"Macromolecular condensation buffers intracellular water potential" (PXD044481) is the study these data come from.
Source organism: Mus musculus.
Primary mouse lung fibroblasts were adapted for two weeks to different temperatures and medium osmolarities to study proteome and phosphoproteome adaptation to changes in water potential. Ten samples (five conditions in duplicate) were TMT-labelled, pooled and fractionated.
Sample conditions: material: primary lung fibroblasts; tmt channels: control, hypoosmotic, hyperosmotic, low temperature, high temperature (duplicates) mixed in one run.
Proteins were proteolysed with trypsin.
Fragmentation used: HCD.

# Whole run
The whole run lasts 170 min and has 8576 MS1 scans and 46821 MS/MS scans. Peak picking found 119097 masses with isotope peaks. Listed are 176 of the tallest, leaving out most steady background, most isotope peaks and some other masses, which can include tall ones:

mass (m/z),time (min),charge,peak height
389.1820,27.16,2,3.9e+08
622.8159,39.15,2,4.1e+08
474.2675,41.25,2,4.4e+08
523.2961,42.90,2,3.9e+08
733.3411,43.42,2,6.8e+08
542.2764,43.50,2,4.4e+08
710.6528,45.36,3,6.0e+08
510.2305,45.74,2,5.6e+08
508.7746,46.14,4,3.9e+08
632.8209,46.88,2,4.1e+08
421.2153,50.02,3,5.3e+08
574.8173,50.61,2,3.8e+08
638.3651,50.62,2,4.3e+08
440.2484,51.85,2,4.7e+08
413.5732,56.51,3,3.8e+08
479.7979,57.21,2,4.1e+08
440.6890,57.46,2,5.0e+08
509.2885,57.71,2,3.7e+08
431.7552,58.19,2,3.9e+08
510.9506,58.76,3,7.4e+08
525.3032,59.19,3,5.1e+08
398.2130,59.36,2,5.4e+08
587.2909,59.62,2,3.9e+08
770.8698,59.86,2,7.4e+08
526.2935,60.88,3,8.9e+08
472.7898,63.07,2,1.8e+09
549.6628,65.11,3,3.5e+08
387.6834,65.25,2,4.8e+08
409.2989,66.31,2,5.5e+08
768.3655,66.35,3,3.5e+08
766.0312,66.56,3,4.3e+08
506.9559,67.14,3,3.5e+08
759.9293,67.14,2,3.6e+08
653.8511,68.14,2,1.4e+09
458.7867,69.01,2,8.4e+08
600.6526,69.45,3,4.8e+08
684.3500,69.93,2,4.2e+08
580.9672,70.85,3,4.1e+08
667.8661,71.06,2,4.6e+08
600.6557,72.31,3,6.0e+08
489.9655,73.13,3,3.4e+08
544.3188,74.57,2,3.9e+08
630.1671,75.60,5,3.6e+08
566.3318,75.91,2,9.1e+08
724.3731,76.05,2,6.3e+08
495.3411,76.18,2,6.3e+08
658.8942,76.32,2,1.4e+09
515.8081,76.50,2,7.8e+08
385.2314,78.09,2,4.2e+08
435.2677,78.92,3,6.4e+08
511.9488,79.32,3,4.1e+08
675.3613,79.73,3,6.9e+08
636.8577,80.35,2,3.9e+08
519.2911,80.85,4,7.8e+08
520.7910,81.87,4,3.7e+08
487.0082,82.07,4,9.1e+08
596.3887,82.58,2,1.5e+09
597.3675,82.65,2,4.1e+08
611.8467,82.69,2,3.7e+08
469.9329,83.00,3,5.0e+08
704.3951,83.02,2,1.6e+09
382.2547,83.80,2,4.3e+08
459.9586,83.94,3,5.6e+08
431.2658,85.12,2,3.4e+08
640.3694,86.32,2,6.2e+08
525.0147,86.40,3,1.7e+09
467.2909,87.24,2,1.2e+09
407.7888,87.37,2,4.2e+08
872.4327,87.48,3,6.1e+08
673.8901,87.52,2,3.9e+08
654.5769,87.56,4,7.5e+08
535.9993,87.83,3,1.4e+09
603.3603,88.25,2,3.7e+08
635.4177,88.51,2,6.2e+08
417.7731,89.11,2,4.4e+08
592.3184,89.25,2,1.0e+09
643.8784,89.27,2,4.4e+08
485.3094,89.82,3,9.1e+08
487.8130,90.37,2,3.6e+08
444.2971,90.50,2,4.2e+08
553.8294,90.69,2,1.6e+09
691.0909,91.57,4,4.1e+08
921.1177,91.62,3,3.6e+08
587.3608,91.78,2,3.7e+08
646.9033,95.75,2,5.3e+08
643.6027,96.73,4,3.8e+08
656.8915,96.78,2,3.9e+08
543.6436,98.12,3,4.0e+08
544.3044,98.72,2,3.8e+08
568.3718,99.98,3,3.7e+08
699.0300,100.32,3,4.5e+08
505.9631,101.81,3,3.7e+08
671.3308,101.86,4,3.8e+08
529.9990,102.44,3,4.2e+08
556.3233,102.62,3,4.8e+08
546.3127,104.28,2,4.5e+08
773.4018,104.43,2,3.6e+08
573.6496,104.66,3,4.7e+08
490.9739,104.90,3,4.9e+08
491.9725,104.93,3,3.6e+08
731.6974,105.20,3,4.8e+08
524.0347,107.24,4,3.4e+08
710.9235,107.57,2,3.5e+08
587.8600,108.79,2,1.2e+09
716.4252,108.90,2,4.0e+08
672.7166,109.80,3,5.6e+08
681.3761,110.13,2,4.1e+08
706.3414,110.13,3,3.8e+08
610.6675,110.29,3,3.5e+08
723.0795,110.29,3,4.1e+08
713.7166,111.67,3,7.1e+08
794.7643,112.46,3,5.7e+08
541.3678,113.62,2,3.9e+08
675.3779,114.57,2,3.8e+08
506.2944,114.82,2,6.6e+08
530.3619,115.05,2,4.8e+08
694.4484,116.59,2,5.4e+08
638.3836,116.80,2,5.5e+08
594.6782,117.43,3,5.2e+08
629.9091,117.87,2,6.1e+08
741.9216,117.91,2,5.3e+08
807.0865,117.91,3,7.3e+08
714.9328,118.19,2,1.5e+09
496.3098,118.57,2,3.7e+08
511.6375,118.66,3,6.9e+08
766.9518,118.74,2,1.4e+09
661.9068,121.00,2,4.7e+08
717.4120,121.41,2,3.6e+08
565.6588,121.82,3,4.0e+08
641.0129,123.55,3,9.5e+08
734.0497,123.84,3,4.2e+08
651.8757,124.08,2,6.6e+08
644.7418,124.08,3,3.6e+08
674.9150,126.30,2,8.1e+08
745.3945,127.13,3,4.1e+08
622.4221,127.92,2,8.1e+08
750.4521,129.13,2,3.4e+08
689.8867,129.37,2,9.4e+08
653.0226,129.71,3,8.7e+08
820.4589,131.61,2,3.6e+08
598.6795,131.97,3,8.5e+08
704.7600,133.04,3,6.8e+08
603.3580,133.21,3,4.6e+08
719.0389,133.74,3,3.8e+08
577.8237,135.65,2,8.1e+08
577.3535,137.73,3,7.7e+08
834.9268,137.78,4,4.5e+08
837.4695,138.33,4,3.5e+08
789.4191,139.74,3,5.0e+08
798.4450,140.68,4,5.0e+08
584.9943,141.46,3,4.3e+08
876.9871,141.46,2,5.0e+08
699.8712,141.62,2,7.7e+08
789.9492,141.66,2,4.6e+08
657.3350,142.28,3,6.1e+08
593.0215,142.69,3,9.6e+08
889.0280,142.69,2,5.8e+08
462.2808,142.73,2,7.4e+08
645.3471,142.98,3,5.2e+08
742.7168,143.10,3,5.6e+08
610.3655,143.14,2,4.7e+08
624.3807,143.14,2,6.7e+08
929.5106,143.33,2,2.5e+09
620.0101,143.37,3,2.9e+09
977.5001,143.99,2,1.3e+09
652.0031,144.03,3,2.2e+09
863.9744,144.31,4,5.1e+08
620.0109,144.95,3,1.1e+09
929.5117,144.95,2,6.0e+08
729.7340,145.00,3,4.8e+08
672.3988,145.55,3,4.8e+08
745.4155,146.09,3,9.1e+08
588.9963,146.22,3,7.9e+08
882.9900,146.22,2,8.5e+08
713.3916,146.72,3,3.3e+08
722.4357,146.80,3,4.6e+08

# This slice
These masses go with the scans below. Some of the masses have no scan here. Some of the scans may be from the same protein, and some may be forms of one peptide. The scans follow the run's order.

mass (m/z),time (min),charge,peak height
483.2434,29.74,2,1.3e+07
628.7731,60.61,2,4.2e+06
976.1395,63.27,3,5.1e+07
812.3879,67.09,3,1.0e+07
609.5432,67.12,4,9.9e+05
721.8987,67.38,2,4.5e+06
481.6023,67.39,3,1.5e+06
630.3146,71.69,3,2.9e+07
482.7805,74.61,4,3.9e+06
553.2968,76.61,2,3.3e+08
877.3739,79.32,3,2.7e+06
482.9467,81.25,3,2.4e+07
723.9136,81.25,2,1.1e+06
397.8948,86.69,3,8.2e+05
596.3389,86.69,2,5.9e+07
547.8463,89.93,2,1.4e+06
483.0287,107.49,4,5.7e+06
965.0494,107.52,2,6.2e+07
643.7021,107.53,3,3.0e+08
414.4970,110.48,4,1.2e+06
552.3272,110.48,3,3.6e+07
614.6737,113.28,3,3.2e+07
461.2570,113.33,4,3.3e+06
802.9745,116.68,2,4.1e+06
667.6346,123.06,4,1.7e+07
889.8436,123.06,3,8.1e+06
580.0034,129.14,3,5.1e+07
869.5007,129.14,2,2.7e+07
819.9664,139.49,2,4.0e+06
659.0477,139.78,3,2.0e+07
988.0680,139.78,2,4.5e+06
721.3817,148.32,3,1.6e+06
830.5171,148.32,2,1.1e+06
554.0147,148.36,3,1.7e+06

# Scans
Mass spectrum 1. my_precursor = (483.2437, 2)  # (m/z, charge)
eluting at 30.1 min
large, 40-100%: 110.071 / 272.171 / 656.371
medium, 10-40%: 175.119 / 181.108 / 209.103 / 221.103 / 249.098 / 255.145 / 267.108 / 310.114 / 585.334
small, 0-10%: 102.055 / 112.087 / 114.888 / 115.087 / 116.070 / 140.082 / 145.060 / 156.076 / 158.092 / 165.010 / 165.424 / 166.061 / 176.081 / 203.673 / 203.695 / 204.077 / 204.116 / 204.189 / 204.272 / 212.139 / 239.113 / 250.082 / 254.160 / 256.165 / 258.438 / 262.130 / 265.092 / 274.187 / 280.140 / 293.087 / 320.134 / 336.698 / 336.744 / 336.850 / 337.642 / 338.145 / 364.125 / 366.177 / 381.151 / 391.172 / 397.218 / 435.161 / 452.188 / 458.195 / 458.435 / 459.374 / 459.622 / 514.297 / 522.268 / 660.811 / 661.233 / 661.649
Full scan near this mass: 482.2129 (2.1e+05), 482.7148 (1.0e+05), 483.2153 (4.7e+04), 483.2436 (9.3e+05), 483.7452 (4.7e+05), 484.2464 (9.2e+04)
First choice: [Acetyl]-M[Oxidation]YVLEPR [strong, 85%]; alternatively something unlisted [very weak, 15%]
Assigned peaks: 102.055 [imm(E)], 112.087 [imm(R-NH3)], 158.092 [y1-NH3], 175.119 [y1], 254.160 [y2-H2O], 255.145 [y2-NH3], 272.171 [y2], 452.188 [b3], 514.297 [y4]

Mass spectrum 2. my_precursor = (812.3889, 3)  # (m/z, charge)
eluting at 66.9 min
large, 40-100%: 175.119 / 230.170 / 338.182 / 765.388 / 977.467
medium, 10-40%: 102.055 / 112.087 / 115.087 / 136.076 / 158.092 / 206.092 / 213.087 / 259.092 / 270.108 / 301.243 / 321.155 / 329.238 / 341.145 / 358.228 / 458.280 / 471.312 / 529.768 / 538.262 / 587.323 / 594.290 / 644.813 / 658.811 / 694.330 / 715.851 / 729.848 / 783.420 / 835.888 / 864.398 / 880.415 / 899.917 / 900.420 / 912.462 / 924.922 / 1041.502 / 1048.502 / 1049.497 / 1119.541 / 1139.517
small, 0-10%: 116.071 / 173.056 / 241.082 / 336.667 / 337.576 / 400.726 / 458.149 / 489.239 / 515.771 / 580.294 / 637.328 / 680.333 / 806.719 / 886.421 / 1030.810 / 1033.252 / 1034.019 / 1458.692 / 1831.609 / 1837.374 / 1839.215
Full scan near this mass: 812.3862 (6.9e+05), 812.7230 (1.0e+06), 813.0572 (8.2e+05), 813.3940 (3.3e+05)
First choice: [TMT6plex]-VEEGREEEEAAPDGAVAEYR [very strong, 99%]
Assigned peaks: 102.055 [imm(E)], 112.087 [imm(R-NH3)], 136.076 [imm(Y)], 158.092 [y1-NH3], 173.056 [internal DG], 175.119 [y1], 213.087 [internal PD], 230.170 [whole tag], 241.082 [internal EE-H2O], 259.092 [internal EE], 270.108 [internal PDG], 301.243 [a1], 321.155 [y2-NH3], 329.238 [b1], 338.182 [y2], 341.145 [internal APDG], 400.726 [b5²⁺], 458.280 [b2], 489.239 [y9²⁺], 529.768 [b7²⁺], 538.262 [y4], 587.323 [b3], 594.290 [b8²⁺], 637.328 [y5], 658.811 [b9²⁺], 694.330 [b10²⁺], 729.848 [b11²⁺], 765.388 [y7], 783.420 [b5-NH3], 806.719 [prec-NH3³⁺], 835.888 [b13²⁺], 864.398 [b14²⁺], 880.415 [y8], 899.917 [b15²⁺], 900.420 [b15²⁺ M+1], 912.462 [b6-NH3], 924.922 [y17²⁺], 977.467 [y9], 1041.502 [b7-NH3], 1048.502 [y10], 1049.497 [b18²⁺], 1119.541 [y11], 1458.692 [b11]

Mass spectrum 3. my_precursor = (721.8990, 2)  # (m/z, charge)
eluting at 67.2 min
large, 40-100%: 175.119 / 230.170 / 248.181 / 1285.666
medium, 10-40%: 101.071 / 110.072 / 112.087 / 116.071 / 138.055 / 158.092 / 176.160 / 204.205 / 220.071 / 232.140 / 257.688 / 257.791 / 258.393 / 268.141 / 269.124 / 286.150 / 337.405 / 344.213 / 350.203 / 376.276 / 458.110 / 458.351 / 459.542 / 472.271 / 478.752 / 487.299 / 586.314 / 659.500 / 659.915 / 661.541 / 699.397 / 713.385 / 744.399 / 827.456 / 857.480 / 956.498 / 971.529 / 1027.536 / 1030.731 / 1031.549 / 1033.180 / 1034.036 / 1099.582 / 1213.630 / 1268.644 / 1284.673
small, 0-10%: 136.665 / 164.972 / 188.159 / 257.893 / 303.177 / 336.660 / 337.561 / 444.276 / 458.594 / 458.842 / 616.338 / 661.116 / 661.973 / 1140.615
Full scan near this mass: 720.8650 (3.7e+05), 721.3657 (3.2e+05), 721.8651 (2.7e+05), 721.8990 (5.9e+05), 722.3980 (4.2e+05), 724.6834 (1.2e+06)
First choice: [TMT6plex]-NQNLQEALQR [very strong, 99%]
Assigned peaks: 101.071 [imm(Q)], 112.087 [imm(R-NH3)], 158.092 [y1-NH3], 175.119 [y1], 230.170 [whole tag], 286.150 [y2-NH3], 303.177 [y2], 344.213 [b1], 444.276 [a2], 472.271 [b2], 487.299 [y4], 586.314 [b3], 616.338 [y5], 699.397 [b4], 713.385 [prec-NH3²⁺], 744.399 [y6], 827.456 [b5], 857.480 [y7], 956.498 [b6], 971.529 [y8], 1027.536 [b7], 1099.582 [y9], 1140.615 [b8]

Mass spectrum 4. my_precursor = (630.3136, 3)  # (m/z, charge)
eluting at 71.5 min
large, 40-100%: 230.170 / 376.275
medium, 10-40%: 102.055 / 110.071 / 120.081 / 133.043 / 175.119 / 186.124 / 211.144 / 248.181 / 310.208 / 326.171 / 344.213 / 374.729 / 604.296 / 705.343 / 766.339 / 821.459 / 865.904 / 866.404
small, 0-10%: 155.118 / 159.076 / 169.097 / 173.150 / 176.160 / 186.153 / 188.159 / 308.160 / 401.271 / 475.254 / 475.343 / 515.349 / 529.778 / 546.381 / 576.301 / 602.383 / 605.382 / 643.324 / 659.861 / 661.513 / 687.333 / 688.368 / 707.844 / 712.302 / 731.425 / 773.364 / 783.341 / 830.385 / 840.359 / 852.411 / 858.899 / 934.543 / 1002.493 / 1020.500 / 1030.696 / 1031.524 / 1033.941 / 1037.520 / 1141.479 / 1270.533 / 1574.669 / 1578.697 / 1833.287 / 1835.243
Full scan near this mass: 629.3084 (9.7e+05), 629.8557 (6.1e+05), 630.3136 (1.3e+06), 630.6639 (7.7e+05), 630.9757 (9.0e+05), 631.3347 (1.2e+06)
First choice: [TMT6plex]-NMETFC[Carbamidomethyl]EESRK[TMT6plex] [very strong, 99%]
Assigned peaks: 102.055 [imm(E)], 120.081 [imm(F)], 133.043 [imm(C(cam))], 230.170 [whole tag], 310.208 [y3²⁺], 344.213 [b1], 374.729 [y4²⁺], 376.275 [y1], 475.254 [b2], 515.349 [y2-NH3], 576.301 [a3], 602.383 [y3-NH3], 604.296 [b3], 643.324 [y8²⁺], 687.333 [b4-H2O], 705.343 [b4], 707.844 [y9²⁺], 731.425 [y4-NH3], 773.364 [y10²⁺], 852.411 [b5], 1020.500 [y6-NH3], 1037.520 [y6], 1141.479 [b7], 1270.533 [b8]

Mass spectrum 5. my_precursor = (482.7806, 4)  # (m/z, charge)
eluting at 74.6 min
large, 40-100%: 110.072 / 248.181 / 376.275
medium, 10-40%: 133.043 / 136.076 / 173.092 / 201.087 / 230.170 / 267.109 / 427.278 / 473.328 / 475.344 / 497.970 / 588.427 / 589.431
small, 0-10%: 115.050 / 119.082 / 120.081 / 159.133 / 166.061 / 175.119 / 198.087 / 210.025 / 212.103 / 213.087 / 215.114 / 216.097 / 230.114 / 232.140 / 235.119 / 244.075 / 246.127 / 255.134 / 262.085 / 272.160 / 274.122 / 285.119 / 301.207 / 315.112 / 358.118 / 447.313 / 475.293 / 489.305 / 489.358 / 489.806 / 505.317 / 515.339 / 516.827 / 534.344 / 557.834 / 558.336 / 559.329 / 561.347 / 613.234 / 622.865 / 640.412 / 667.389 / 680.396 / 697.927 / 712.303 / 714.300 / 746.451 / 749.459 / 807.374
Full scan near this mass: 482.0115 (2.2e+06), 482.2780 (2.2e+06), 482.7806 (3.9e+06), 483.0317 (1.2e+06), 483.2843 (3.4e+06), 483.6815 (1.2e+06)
First choice: [TMT6plex]-AFFRLVC[Carbamidomethyl]GC[Carbamidomethyl]LVK[TMT6plex] [moderate, 65%]; alternatively something unlisted [very weak, 35%]
Assigned peaks: 120.081 [imm(F)], 133.043 [imm(C(cam))], 230.170 [whole tag], 301.207 [b1], 376.275 [y1], 475.344 [y2], 588.427 [y3], 667.389 [y9²⁺]

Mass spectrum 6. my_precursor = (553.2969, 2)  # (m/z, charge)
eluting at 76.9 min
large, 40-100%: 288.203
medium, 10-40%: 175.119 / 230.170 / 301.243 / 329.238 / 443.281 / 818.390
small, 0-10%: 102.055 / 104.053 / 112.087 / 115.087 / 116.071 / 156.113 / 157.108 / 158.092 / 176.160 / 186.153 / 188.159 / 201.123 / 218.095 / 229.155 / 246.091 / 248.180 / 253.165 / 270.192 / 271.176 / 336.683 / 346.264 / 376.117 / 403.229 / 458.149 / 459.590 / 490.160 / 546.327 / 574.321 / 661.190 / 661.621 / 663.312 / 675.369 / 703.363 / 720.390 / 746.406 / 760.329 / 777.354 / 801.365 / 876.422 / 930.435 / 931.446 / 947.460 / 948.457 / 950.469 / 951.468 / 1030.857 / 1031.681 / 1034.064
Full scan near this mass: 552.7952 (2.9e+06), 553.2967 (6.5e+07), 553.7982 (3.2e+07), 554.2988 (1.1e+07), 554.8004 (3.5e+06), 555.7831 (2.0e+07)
First choice: [TMT6plex]-VNMEDLR [very strong, 99%]
Assigned peaks: 102.055 [imm(E)], 104.053 [imm(M)], 112.087 [imm(R-NH3)], 157.108 [y1-H2O], 158.092 [y1-NH3], 175.119 [y1], 218.095 [internal NM-CO], 230.170 [whole tag], 246.091 [internal NM], 270.192 [y2-H2O], 271.176 [y2-NH3], 288.203 [y2], 301.243 [a1], 329.238 [b1], 376.117 [internal MED], 403.229 [y3], 443.281 [b2], 490.160 [internal NMED], 546.327 [a3], 574.321 [b3], 663.312 [y5], 675.369 [a4], 703.363 [b4], 760.329 [y6-NH3], 777.354 [y6], 801.365 [b5-NH3], 818.390 [b5]

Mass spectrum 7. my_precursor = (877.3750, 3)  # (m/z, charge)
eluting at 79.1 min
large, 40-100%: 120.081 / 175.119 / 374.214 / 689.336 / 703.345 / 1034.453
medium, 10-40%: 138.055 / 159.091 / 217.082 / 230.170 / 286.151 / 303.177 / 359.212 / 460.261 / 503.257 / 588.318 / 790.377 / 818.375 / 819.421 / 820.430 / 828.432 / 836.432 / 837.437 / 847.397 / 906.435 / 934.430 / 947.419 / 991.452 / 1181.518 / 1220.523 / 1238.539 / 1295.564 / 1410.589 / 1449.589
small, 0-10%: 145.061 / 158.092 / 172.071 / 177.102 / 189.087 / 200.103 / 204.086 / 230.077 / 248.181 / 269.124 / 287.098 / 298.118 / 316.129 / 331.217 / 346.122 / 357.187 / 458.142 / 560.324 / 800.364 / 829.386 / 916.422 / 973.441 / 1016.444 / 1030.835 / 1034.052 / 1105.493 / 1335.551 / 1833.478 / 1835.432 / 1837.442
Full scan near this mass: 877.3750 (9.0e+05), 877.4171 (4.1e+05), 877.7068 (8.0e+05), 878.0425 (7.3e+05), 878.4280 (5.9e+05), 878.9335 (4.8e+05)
First choice: [TMT6plex]-ETQDSGSGNDDGGFSEEWEAQR [very strong, 99%]
Assigned peaks: 120.081 [imm(F)], 145.061 [internal SG], 158.092 [y1-NH3], 159.091 [imm(W)], 172.071 [internal GN], 175.119 [y1], 189.087 [internal SE-CO], 200.103 [internal AQ], 217.082 [internal SE], 230.077 [internal ND], 230.170 [whole tag], 286.151 [y2-NH3], 287.098 [internal GND], 298.118 [internal EW-H2O], 303.177 [y2], 316.129 [internal EW], 331.217 [a1], 346.122 [internal SEE], 357.187 [y3-NH3], 359.212 [b1], 374.214 [y3], 460.261 [b2], 503.257 [y4], 560.324 [a3], 588.318 [b3], 689.336 [y5], 703.345 [b4], 790.377 [b5], 800.364 [y6-H2O], 818.375 [y6], 829.386 [b6-H2O], 847.397 [b6], 906.435 [a7], 916.422 [b7-H2O], 934.430 [b7], 947.419 [y7], 973.441 [b8-H2O], 991.452 [b8], 1016.444 [y8-H2O], 1034.453 [y8], 1105.493 [b9], 1181.518 [y9], 1220.523 [b10], 1238.539 [y10], 1295.564 [y11], 1335.551 [b11], 1410.589 [y12], 1449.589 [b13]

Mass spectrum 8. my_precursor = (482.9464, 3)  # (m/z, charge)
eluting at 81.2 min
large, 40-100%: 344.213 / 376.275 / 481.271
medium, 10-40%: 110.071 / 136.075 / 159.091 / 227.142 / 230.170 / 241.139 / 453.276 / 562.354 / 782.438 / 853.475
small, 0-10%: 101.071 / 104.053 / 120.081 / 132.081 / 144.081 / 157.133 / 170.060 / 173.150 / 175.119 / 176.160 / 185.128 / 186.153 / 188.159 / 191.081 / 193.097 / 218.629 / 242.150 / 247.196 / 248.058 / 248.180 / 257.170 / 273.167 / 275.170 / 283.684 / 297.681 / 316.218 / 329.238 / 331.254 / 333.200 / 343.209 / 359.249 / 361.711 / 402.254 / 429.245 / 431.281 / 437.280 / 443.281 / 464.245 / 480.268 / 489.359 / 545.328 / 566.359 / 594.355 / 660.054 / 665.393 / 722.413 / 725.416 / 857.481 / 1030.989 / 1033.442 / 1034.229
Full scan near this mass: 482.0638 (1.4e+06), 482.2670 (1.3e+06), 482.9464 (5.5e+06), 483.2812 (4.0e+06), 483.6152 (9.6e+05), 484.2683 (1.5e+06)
First choice: [TMT6plex]-NHIAGYWK[TMT6plex] [very strong, 99%]
Assigned peaks: 110.071 [imm(H)], 136.075 [imm(Y)], 157.133 [internal IA-CO], 159.091 [imm(W)], 185.128 [internal IA], 230.170 [whole tag], 241.139 [b2²⁺], 242.150 [internal IAG], 273.167 [y2-NH3²⁺], 297.681 [b3²⁺], 316.218 [a1], 333.200 [b4²⁺], 344.213 [b1], 359.249 [y1-NH3], 361.711 [b5²⁺], 376.275 [y1], 453.276 [a2], 464.245 [b2-NH3], 481.271 [b2], 545.328 [y2-NH3], 562.354 [y2], 566.359 [a3], 594.355 [b3], 665.393 [b4], 722.413 [b5], 725.416 [y3], 782.438 [y4], 853.475 [y5]

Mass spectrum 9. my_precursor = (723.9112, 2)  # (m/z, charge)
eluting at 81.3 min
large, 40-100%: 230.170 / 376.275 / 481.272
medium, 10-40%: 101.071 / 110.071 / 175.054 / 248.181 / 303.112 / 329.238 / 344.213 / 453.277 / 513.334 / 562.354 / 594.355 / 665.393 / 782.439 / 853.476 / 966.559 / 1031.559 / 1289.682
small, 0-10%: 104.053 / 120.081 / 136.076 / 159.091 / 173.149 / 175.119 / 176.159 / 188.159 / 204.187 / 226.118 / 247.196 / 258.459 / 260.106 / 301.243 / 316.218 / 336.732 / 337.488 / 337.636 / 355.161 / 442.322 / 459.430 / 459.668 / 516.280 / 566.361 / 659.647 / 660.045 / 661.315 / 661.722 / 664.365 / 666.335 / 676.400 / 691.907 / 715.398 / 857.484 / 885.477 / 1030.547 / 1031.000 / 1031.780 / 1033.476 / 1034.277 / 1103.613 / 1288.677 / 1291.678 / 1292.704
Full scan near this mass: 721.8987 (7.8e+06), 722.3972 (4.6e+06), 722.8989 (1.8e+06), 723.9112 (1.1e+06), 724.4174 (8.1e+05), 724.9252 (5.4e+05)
The same neutral mass as scan 8, in a different charge state and at about the same time. The peaks in common include scan 8's b1, b2, b3, b4, y1, y2, y4 and y5.
First choice: [TMT6plex]-NHIAGYWK[TMT6plex] [strong, 90%]
Assigned peaks: 110.071 [imm(H)], 136.076 [imm(Y)], 159.091 [imm(W)], 230.170 [whole tag], 316.218 [a1], 344.213 [b1], 376.275 [y1], 453.277 [a2], 481.272 [b2], 562.354 [y2], 566.361 [a3], 594.355 [b3], 665.393 [b4], 715.398 [prec-NH3²⁺], 782.439 [y4], 853.476 [y5], 857.484 [a6], 885.477 [b6], 966.559 [y6], 1103.613 [y7]

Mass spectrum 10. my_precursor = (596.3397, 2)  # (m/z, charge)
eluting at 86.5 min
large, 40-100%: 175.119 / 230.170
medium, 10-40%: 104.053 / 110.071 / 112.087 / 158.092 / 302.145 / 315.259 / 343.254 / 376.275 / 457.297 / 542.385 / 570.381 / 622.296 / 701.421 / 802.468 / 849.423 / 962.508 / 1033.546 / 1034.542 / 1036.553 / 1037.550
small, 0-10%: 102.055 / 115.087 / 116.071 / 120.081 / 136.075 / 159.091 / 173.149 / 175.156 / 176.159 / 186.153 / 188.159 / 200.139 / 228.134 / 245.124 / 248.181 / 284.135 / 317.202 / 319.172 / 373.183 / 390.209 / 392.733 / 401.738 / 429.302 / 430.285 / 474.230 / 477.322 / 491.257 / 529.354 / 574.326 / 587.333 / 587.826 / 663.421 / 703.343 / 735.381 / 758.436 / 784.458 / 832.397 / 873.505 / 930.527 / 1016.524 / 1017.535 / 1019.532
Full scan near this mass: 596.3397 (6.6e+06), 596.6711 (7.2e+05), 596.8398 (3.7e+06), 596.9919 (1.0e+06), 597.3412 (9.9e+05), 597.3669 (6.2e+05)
First choice: [TMT6plex]-LNIMTAGSR [very strong, 99%]
Assigned peaks: 104.053 [imm(M)], 112.087 [imm(R-NH3)], 158.092 [y1-NH3], 175.119 [y1], 200.139 [internal NI-CO], 228.134 [internal NI], 230.170 [whole tag], 245.124 [y2-NH3], 302.145 [y3-NH3], 315.259 [a1], 319.172 [y3], 343.254 [b1], 373.183 [y4-NH3], 390.209 [y4], 429.302 [a2], 457.297 [b2], 474.230 [y5-NH3], 491.257 [y5], 542.385 [a3], 570.381 [b3], 587.333 [prec-H2O²⁺], 587.826 [prec-NH3²⁺], 622.296 [y6], 701.421 [b4], 735.381 [y7], 784.458 [b5-H2O], 802.468 [b5], 832.397 [y8-NH3], 849.423 [y8], 873.505 [b6], 930.527 [b7]

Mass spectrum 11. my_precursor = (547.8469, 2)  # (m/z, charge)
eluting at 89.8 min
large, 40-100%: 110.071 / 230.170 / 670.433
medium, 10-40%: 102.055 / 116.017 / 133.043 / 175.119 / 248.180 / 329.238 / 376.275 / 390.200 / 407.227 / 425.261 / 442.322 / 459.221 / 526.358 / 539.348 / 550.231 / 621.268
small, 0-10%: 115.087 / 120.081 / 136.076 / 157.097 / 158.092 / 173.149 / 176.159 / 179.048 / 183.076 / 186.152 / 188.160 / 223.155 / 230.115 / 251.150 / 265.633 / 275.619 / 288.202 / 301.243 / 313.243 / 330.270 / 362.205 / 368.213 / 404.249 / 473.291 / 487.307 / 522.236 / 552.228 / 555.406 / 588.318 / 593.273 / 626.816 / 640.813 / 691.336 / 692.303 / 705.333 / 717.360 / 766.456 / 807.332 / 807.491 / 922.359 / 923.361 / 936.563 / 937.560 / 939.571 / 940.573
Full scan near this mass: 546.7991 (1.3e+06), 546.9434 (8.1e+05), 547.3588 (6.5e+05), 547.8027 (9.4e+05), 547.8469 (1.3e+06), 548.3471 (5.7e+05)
First choice: unidentified

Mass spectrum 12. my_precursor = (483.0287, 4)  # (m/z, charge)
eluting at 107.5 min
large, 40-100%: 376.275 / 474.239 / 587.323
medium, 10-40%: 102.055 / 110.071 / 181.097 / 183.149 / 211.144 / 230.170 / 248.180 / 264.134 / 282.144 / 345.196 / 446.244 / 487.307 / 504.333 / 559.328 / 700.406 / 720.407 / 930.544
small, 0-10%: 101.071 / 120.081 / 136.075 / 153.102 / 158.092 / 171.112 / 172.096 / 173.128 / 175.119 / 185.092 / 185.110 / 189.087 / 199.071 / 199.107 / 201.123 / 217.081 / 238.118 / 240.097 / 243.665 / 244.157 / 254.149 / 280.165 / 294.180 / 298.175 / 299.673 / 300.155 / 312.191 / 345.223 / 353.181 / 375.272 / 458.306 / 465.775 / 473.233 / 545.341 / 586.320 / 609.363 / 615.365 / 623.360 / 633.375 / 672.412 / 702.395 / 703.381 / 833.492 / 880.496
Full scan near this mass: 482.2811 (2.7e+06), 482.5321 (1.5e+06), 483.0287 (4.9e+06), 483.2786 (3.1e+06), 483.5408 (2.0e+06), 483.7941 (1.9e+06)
First choice: [TMT6plex]-DEILPTTPISEQK[TMT6plex] [very strong, 99%]
Assigned peaks: 101.071 [imm(Q)], 102.055 [imm(E)], 171.112 [internal PT-CO], 173.128 [internal IS-CO], 181.097 [internal PT-H2O], 183.149 [internal LP-CO], 189.087 [internal SE-CO], 199.071 [internal SE-H2O], 199.107 [internal PT], 201.123 [internal IS], 211.144 [internal LP], 217.081 [internal SE], 230.170 [whole tag], 244.157 [y2-NH3²⁺], 280.165 [internal PIS-H2O], 282.144 [internal PTT-H2O], 294.180 [internal LPT-H2O], 298.175 [internal PIS], 300.155 [internal PTT], 312.191 [internal LPT], 345.196 [b1], 376.275 [y1], 446.244 [a2], 465.775 [y6²⁺], 474.239 [b2], 487.307 [y2-NH3], 504.333 [y2], 559.328 [a3], 587.323 [b3], 615.365 [y3-H2O], 633.375 [y3], 672.412 [a4], 700.406 [b4], 702.395 [y4-H2O], 703.381 [y4-NH3], 720.407 [y4], 833.492 [y5], 880.496 [b6-H2O], 930.544 [y6]

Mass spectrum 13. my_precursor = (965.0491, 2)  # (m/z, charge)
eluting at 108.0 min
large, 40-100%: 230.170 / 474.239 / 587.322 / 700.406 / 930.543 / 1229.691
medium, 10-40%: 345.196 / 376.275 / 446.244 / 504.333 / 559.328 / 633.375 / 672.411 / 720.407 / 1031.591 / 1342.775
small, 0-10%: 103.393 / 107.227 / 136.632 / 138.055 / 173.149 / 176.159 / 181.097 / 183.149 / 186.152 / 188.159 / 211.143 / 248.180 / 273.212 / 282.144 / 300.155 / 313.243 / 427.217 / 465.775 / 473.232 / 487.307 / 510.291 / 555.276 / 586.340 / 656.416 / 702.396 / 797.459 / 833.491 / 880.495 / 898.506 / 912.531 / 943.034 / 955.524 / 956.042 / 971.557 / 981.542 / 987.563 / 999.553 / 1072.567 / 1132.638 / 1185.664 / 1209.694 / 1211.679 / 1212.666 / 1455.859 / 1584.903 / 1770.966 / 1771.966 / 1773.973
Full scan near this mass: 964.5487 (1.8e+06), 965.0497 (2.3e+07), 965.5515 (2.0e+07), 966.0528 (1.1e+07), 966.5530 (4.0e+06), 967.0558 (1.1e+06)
Same neutral mass as scan 12, at another charge. Shared peaks include scan 12's b4, y1, y2, y3, y4, y5, y6 and y6²⁺.
First choice: [TMT6plex]-DEILPTTPISEQK[TMT6plex] [very strong, 99%]
Assigned peaks: 183.149 [internal LP-CO], 211.143 [internal LP], 230.170 [whole tag], 282.144 [internal PTT-H2O], 300.155 [internal PTT], 345.196 [b1], 376.275 [y1], 427.217 [internal PISE], 446.244 [a2], 465.775 [y6²⁺], 474.239 [b2], 487.307 [y2-NH3], 504.333 [y2], 510.291 [internal PTTPI], 555.276 [internal PISEQ], 559.328 [a3], 587.322 [b3], 633.375 [y3], 672.411 [a4], 700.406 [b4], 702.396 [y4-H2O], 720.407 [y4], 797.459 [b5], 833.491 [y5], 880.495 [b6-H2O], 898.506 [b6], 912.531 [y6-H2O], 930.543 [y6], 956.042 [prec-H2O²⁺], 971.557 [a7], 981.542 [b7-H2O], 999.553 [b7], 1031.591 [y7], 1132.638 [y8], 1209.694 [b9], 1211.679 [y9-H2O], 1212.666 [y9-NH3], 1229.691 [y9], 1342.775 [y10], 1455.859 [y11], 1584.903 [y12]

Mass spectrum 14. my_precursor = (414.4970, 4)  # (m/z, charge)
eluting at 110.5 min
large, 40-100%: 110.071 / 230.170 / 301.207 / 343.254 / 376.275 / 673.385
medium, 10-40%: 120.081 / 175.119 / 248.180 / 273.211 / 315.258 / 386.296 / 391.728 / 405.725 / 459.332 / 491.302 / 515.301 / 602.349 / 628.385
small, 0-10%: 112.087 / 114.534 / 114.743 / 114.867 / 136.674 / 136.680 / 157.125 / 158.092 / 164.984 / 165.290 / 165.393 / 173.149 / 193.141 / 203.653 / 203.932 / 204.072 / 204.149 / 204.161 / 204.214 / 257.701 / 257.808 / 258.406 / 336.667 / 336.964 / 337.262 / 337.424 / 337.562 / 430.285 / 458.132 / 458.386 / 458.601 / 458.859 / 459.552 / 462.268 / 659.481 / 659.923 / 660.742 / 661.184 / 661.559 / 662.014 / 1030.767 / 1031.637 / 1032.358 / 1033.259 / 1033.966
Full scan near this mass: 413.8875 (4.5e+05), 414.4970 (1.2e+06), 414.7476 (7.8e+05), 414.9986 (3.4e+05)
First choice: [TMT6plex]-APGFAHLAGLDK[TMT6plex] [very strong, 99%]
Assigned peaks: 110.071 [imm(H)], 120.081 [imm(F)], 230.170 [whole tag], 273.211 [a1], 301.207 [b1], 376.275 [y1], 405.725 [b6²⁺], 462.268 [b7²⁺], 491.302 [y2], 602.349 [b4], 673.385 [b5]

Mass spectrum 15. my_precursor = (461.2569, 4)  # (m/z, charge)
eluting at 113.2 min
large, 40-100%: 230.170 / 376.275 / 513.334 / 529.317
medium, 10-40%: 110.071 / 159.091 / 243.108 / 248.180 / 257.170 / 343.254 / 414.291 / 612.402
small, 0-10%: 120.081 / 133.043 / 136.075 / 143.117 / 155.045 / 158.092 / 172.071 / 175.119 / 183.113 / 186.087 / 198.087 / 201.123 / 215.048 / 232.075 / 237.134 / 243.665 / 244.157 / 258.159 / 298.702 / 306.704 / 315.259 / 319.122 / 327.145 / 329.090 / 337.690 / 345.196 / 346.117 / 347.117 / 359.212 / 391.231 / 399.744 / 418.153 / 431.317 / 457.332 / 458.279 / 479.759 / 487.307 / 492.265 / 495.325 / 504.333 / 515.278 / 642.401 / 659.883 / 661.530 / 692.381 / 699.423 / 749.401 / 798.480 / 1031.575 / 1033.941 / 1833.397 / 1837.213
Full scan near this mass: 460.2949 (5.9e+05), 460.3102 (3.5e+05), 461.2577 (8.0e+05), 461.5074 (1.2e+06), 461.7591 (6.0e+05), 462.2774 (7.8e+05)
First choice: [TMT6plex]-IADLGNAC[Carbamidomethyl]WVHK[TMT6plex] [very strong, 99%]
Assigned peaks: 110.071 [imm(H)], 133.043 [imm(C(cam))], 158.092 [internal NA-CO], 159.091 [imm(W)], 172.071 [internal GN], 186.087 [internal NA], 230.170 [whole tag], 232.075 [internal AC[Carbamidomethyl]], 237.134 [internal VH], 243.108 [internal GNA], 257.170 [y2²⁺], 306.704 [y3²⁺], 315.259 [a1], 319.122 [internal C[Carbamidomethyl]W-CO], 343.254 [b1], 346.117 [internal NAC[Carbamidomethyl]], 347.117 [internal C[Carbamidomethyl]W], 376.275 [y1], 391.231 [y4-NH3²⁺], 399.744 [y4²⁺], 414.291 [b2], 418.153 [internal AC[Carbamidomethyl]W], 479.759 [y5²⁺], 495.325 [y2-H2O], 513.334 [y2], 515.278 [y6²⁺], 529.317 [b3], 612.402 [y3], 642.401 [b4], 699.423 [b5], 798.480 [y4]

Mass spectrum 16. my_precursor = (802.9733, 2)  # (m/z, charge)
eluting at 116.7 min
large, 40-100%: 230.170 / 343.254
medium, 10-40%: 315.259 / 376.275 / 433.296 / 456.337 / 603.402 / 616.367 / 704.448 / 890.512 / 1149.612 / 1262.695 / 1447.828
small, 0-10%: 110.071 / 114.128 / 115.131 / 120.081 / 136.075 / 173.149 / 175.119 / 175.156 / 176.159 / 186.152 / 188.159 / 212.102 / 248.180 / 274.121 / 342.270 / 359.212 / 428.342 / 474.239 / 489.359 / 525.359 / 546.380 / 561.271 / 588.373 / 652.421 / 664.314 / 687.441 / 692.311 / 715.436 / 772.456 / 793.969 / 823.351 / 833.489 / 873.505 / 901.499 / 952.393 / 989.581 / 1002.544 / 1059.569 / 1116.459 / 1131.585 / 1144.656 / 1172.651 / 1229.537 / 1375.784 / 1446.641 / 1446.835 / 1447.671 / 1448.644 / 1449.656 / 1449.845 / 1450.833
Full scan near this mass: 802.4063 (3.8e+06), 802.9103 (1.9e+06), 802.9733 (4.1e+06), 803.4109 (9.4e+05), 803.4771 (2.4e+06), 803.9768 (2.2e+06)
First choice: [TMT6plex]-ILC[Carbamidomethyl]VGETGLGK[TMT6plex] [weak, 50%]; alternatively [TMT6plex]-ILC[Carbamidomethyl]VGETGIGK[TMT6plex] [weak, 50%]
Mass alone cannot separate the I and L versions.
Assigned peaks (top candidate): 230.170 [whole tag], 274.121 [internal LC[Carbamidomethyl]], 315.259 [a1], 343.254 [b1], 376.275 [y1], 428.342 [a2], 433.296 [y2], 456.337 [b2], 546.380 [y3], 588.373 [a3], 603.402 [y4], 616.367 [b3], 687.441 [a4], 704.448 [y5], 715.436 [b4], 772.456 [b5], 793.969 [prec-H2O²⁺], 833.489 [y6], 873.505 [a6], 890.512 [y7], 901.499 [b6], 989.581 [y8], 1002.544 [b7], 1059.569 [b8], 1144.656 [a9], 1149.612 [y9], 1172.651 [b9], 1262.695 [y10]

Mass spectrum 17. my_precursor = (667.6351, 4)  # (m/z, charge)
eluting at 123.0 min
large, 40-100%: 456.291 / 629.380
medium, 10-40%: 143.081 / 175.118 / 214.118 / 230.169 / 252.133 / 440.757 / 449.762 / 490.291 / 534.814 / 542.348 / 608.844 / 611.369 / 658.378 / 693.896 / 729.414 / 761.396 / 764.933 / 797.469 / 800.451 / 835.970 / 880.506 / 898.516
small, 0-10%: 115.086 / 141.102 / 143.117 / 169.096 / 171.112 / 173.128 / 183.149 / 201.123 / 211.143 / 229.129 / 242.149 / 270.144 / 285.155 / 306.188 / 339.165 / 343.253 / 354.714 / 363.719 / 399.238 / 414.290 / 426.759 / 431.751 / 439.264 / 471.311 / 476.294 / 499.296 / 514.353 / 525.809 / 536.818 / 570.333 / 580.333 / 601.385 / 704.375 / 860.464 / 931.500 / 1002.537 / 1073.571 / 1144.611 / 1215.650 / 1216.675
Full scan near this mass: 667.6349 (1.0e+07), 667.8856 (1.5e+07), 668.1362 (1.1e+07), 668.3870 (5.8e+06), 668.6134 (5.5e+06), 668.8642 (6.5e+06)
First choice: [TMT6plex]-LAGASPATVAAAAAVGSGSK[TMT6plex]DPLAR [very strong, 99%]
Assigned peaks: 115.086 [internal AA-CO], 141.102 [internal PA-CO], 143.081 [internal AA], 143.117 [internal VA-CO], 169.096 [internal PA], 171.112 [internal VA], 173.128 [internal TV-CO], 175.118 [y1], 183.149 [internal PL-CO], 201.123 [internal TV], 211.143 [internal PL], 214.118 [internal AAA], 229.129 [y2-NH3], 230.169 [whole tag], 242.149 [internal VAA], 252.133 [internal PAT-H2O], 270.144 [internal PAT], 285.155 [internal AAAA], 343.253 [b1], 414.290 [b2], 456.291 [y4], 471.311 [b3], 514.353 [a4], 536.818 [y8²⁺], 542.348 [b4], 580.333 [y9²⁺], 601.385 [a5], 608.844 [y10²⁺], 611.369 [b5-H2O], 629.380 [b5], 658.378 [y11²⁺], 693.896 [y12²⁺], 729.414 [y13²⁺], 764.933 [y14²⁺], 797.469 [b7], 800.451 [y15²⁺], 835.970 [y16²⁺], 880.506 [b8-H2O], 898.516 [b8], 1216.675 [y10]

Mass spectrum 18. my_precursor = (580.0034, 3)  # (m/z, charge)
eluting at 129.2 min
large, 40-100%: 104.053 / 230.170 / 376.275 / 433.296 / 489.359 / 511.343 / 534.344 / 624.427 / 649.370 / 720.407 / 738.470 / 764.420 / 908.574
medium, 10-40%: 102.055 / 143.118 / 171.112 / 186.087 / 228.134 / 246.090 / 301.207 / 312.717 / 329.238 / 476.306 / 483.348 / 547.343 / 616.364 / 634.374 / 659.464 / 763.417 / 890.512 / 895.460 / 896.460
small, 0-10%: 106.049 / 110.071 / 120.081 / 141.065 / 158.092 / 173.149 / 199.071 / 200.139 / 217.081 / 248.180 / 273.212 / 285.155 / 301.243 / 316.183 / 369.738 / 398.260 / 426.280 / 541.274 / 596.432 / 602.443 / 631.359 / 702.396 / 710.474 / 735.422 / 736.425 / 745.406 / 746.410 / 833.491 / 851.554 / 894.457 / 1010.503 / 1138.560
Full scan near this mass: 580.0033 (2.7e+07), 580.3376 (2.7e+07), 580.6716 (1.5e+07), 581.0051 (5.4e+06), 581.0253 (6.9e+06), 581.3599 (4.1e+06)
First choice: [TMT6plex]-VFASEMNAGIIK[TMT6plex] [very strong, 99%]
Assigned peaks: 102.055 [imm(E)], 104.053 [imm(M)], 120.081 [imm(F)], 230.170 [whole tag], 301.243 [a1], 329.238 [b1], 376.275 [y1], 476.306 [b2], 489.359 [y2], 547.343 [b3], 602.443 [y3], 616.364 [b4-H2O], 634.374 [b4], 659.464 [y4], 735.422 [a5], 745.406 [b5-H2O], 763.417 [b5], 894.457 [b6]

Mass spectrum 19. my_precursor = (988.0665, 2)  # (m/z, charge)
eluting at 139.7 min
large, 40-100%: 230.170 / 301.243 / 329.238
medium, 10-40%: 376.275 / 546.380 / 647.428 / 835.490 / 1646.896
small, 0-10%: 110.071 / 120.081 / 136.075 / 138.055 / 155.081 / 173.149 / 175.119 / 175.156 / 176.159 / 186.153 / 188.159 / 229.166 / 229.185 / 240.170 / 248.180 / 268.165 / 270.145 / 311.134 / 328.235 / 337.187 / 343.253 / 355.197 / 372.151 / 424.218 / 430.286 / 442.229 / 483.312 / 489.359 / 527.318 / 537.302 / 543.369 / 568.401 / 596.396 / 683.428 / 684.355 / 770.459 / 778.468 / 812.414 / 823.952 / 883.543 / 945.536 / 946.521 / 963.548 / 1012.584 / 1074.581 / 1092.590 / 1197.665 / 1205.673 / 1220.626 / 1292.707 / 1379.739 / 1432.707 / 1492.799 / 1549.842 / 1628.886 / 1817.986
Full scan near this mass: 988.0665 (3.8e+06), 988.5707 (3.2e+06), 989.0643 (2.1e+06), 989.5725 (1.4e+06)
First choice: [TMT6plex]-VPGISSIEQGMTGLK[TMT6plex] [very strong, 99%]
Assigned peaks: 155.081 [internal PG], 230.170 [whole tag], 268.165 [internal PGI], 301.243 [a1], 329.238 [b1], 355.197 [internal PGIS], 376.275 [y1], 442.229 [internal PGISS], 483.312 [b3], 489.359 [y2], 546.380 [y3], 568.401 [a4], 596.396 [b4], 647.428 [y4], 683.428 [b5], 770.459 [b6], 778.468 [y5], 823.952 [y14²⁺], 835.490 [y6], 883.543 [b7], 945.536 [y7-H2O], 946.521 [y7-NH3], 963.548 [y7], 1012.584 [b8], 1074.581 [y8-H2O], 1092.590 [y8], 1197.665 [b10], 1205.673 [y9], 1292.707 [y10], 1379.739 [y11], 1549.842 [y13], 1628.886 [y14-H2O], 1646.896 [y14]

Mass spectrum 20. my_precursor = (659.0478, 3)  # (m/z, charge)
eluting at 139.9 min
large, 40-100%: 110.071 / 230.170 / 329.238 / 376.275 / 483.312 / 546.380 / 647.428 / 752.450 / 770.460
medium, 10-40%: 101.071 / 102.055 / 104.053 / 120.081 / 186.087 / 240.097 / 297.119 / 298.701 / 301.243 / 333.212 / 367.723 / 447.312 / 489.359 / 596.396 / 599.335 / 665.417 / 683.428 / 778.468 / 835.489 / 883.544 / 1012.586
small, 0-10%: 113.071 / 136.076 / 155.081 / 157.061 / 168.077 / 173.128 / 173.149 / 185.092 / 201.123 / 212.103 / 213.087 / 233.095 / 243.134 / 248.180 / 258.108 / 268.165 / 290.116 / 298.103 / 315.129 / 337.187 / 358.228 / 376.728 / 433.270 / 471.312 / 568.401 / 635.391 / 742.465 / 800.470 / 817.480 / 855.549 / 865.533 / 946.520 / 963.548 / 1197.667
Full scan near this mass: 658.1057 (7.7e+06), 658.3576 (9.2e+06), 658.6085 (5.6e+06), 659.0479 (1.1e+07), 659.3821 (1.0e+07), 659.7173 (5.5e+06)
Same neutral mass as scan 19, in a different charge state and at about the same time. Recurring here: scan 19's b10, y1, y2, y3, y4, y5, y6 and y7.
First choice: [TMT6plex]-VPGISSIEQGMTGLK[TMT6plex] [very strong, 99%]
Assigned peaks: 101.071 [imm(Q)], 102.055 [imm(E)], 104.053 [imm(M)], 155.081 [internal PG], 173.128 [internal IS-CO], 186.087 [internal QG], 201.123 [internal IS], 230.170 [whole tag], 233.095 [internal MT], 240.097 [internal EQ-H2O], 243.134 [internal IE], 258.108 [internal EQ], 268.165 [internal PGI], 290.116 [internal GMT], 297.119 [internal EQG-H2O], 301.243 [a1], 315.129 [internal EQG], 329.238 [b1], 376.275 [y1], 483.312 [b3], 489.359 [y2], 546.380 [y3], 568.401 [a4], 596.396 [b4], 647.428 [y4], 665.417 [b5-H2O], 683.428 [b5], 742.465 [a6], 752.450 [b6-H2O], 770.460 [b6], 778.468 [y5], 817.480 [y6-H2O], 835.489 [y6], 855.549 [a7], 865.533 [b7-H2O], 883.544 [b7], 946.520 [y7-NH3], 963.548 [y7], 1012.586 [b8], 1197.667 [b10]

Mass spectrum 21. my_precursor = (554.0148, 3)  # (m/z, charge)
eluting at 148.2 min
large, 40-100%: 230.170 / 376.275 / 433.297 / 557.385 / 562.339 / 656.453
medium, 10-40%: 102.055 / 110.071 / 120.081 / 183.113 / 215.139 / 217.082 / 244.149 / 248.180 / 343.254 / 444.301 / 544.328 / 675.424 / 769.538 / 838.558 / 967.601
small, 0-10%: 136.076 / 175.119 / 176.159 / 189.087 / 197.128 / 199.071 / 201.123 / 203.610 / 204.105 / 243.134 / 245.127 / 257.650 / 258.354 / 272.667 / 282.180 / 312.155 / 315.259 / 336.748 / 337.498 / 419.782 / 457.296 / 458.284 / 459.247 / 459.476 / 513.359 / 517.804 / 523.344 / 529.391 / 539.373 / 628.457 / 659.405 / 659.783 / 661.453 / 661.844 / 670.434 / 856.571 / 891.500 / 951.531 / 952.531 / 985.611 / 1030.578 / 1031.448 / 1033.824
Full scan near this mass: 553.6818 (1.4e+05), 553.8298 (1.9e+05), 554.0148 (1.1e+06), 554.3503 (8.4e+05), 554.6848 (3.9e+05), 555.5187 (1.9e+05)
First choice: [TMT6plex]-LTLVISELEGK[TMT6plex] [very strong, 99%]
Assigned peaks: 102.055 [imm(E)], 183.113 [internal IS-H2O], 189.087 [internal SE-CO], 197.128 [internal TL-H2O], 199.071 [internal SE-H2O], 201.123 [internal IS], 215.139 [internal TL], 217.082 [internal SE], 230.170 [whole tag], 243.134 [internal EL], 272.667 [y3-H2O²⁺], 315.259 [a1], 343.254 [b1], 376.275 [y1], 433.297 [y2], 444.301 [b2], 529.391 [a3], 539.373 [b3-H2O], 544.328 [y3-H2O], 557.385 [b3], 562.339 [y3], 628.457 [a4], 656.453 [b4], 675.424 [y4], 769.538 [b5], 838.558 [b6-H2O], 856.571 [b6], 891.500 [y6], 967.601 [b7-H2O], 985.611 [b7]

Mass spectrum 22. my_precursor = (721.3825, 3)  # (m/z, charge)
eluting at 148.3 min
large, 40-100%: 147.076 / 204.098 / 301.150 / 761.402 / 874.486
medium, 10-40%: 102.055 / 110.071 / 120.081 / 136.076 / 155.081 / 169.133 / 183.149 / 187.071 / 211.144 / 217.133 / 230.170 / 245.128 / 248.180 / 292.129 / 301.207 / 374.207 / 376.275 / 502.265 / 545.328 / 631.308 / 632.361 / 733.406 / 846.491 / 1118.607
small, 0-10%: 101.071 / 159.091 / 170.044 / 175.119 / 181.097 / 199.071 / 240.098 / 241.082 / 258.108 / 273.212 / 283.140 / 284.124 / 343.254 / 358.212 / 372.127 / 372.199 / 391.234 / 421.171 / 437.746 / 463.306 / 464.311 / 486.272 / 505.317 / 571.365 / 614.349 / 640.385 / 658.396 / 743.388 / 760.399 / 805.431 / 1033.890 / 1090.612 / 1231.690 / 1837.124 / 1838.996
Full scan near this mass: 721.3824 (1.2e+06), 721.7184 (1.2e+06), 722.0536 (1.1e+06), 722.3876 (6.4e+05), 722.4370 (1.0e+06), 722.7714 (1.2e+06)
First choice: [TMT6plex]-APFSELPFLPLYQEPGQ [very strong, 99%]
Assigned peaks: 101.071 [imm(Q)], 102.055 [imm(E)], 120.081 [imm(F)], 136.076 [imm(Y)], 147.076 [y1], 155.081 [internal PG], 183.149 [internal LP-CO], 187.071 [y2-NH3], 204.098 [y2], 211.144 [internal LP], 217.133 [internal PF-CO], 230.170 [whole tag], 240.098 [internal QE-H2O], 245.128 [internal PF], 258.108 [internal QE], 273.212 [a1], 283.140 [y3-H2O], 284.124 [y3-NH3], 292.129 [internal YQ], 301.150 [y3], 301.207 [b1], 358.212 [internal LPF], 374.207 [internal PLY], 421.171 [internal YQE], 502.265 [internal PLYQ], 545.328 [b3], 614.349 [b4-H2O], 631.308 [internal PLYQE], 632.361 [b4], 733.406 [a5], 743.388 [b5-H2O], 761.402 [b5], 846.491 [a6], 874.486 [b6], 1090.612 [a8], 1118.607 [b8], 1231.690 [b9]

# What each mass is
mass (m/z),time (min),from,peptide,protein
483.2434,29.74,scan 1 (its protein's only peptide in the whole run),[Acetyl]-M[Oxidation]YVLEPR,Mest (rests on one peptide)
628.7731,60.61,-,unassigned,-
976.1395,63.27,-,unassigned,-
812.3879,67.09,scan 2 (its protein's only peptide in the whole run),[TMT6plex]-VEEGREEEEAAPDGAVAEYR,Cwc27 (rests on one peptide)
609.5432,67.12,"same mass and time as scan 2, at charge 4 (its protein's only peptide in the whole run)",[TMT6plex]-VEEGREEEEAAPDGAVAEYR,Cwc27 (rests on one peptide)
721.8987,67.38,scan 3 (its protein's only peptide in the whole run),[TMT6plex]-NQNLQEALQR,Olr1 (rests on one peptide)
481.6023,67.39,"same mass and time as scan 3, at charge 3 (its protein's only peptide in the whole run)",[TMT6plex]-NQNLQEALQR,Olr1 (rests on one peptide)
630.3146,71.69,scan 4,[TMT6plex]-NMETFC[Carbamidomethyl]EESRK[TMT6plex],Lars1
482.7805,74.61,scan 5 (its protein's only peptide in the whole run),[TMT6plex]-AFFRLVC[Carbamidomethyl]GC[Carbamidomethyl]LVK[TMT6plex] (uncertain),"S1pr3, if the peptide is right (rests on one peptide)"
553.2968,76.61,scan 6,[TMT6plex]-VNMEDLR,Septin6 (or a close relative)
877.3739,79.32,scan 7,[TMT6plex]-ETQDSGSGNDDGGFSEEWEAQR,Psen1
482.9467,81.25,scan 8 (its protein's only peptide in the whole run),[TMT6plex]-NHIAGYWK[TMT6plex],Wls (rests on one peptide)
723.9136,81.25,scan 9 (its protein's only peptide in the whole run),[TMT6plex]-NHIAGYWK[TMT6plex],Wls (rests on one peptide)
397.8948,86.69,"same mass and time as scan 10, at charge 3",[TMT6plex]-LNIMTAGSR,Cat
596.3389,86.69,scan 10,[TMT6plex]-LNIMTAGSR,Cat
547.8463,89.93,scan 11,unassigned,-
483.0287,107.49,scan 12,[TMT6plex]-DEILPTTPISEQK[TMT6plex],Rps3
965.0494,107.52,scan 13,[TMT6plex]-DEILPTTPISEQK[TMT6plex],Rps3
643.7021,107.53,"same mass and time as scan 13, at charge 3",[TMT6plex]-DEILPTTPISEQK[TMT6plex],Rps3
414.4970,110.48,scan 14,[TMT6plex]-APGFAHLAGLDK[TMT6plex],Ndufs2
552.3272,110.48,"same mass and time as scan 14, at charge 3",[TMT6plex]-APGFAHLAGLDK[TMT6plex],Ndufs2
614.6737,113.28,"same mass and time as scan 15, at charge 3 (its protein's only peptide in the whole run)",[TMT6plex]-IADLGNAC[Carbamidomethyl]WVHK[TMT6plex],Srpk1 (or a close relative) (rests on one peptide)
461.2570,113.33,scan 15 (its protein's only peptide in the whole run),[TMT6plex]-IADLGNAC[Carbamidomethyl]WVHK[TMT6plex],Srpk1 (or a close relative) (rests on one peptide)
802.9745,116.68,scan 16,[TMT6plex]-ILC[Carbamidomethyl]VGETGLGK[TMT6plex] (I or L uncertain),Septin6 (or a close relative)
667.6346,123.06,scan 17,[TMT6plex]-LAGASPATVAAAAAVGSGSK[TMT6plex]DPLAR,Flii
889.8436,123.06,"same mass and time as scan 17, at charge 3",[TMT6plex]-LAGASPATVAAAAAVGSGSK[TMT6plex]DPLAR,Flii
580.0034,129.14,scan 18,[TMT6plex]-VFASEMNAGIIK[TMT6plex],Lars1
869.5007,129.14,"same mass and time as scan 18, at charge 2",[TMT6plex]-VFASEMNAGIIK[TMT6plex],Lars1
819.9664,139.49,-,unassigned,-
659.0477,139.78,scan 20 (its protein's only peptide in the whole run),[TMT6plex]-VPGISSIEQGMTGLK[TMT6plex],Ythdf3 (rests on one peptide)
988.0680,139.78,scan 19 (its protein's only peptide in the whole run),[TMT6plex]-VPGISSIEQGMTGLK[TMT6plex],Ythdf3 (rests on one peptide)
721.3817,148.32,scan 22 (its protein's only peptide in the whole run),[TMT6plex]-APFSELPFLPLYQEPGQ,Nrip2 (rests on one peptide)
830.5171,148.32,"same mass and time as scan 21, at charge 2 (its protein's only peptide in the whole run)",[TMT6plex]-LTLVISELEGK[TMT6plex],Trim26 (rests on one peptide)
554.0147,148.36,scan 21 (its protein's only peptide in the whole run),[TMT6plex]-LTLVISELEGK[TMT6plex],Trim26 (rests on one peptide)

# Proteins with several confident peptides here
- Scans 4 and 18: 2 peptides of Leucine--tRNA ligase, cytoplasmic (Lars1, Q8BMJ2). These scans cover residues 551-561 and 798-809 of its 1178 residues.
- Scans 6 and 16: 2 peptides of Septin-6 (Septin6, Q9R1T4). These scans cover residues 45-55 and 281-287 of its 434 residues. Each could also come from a close relative.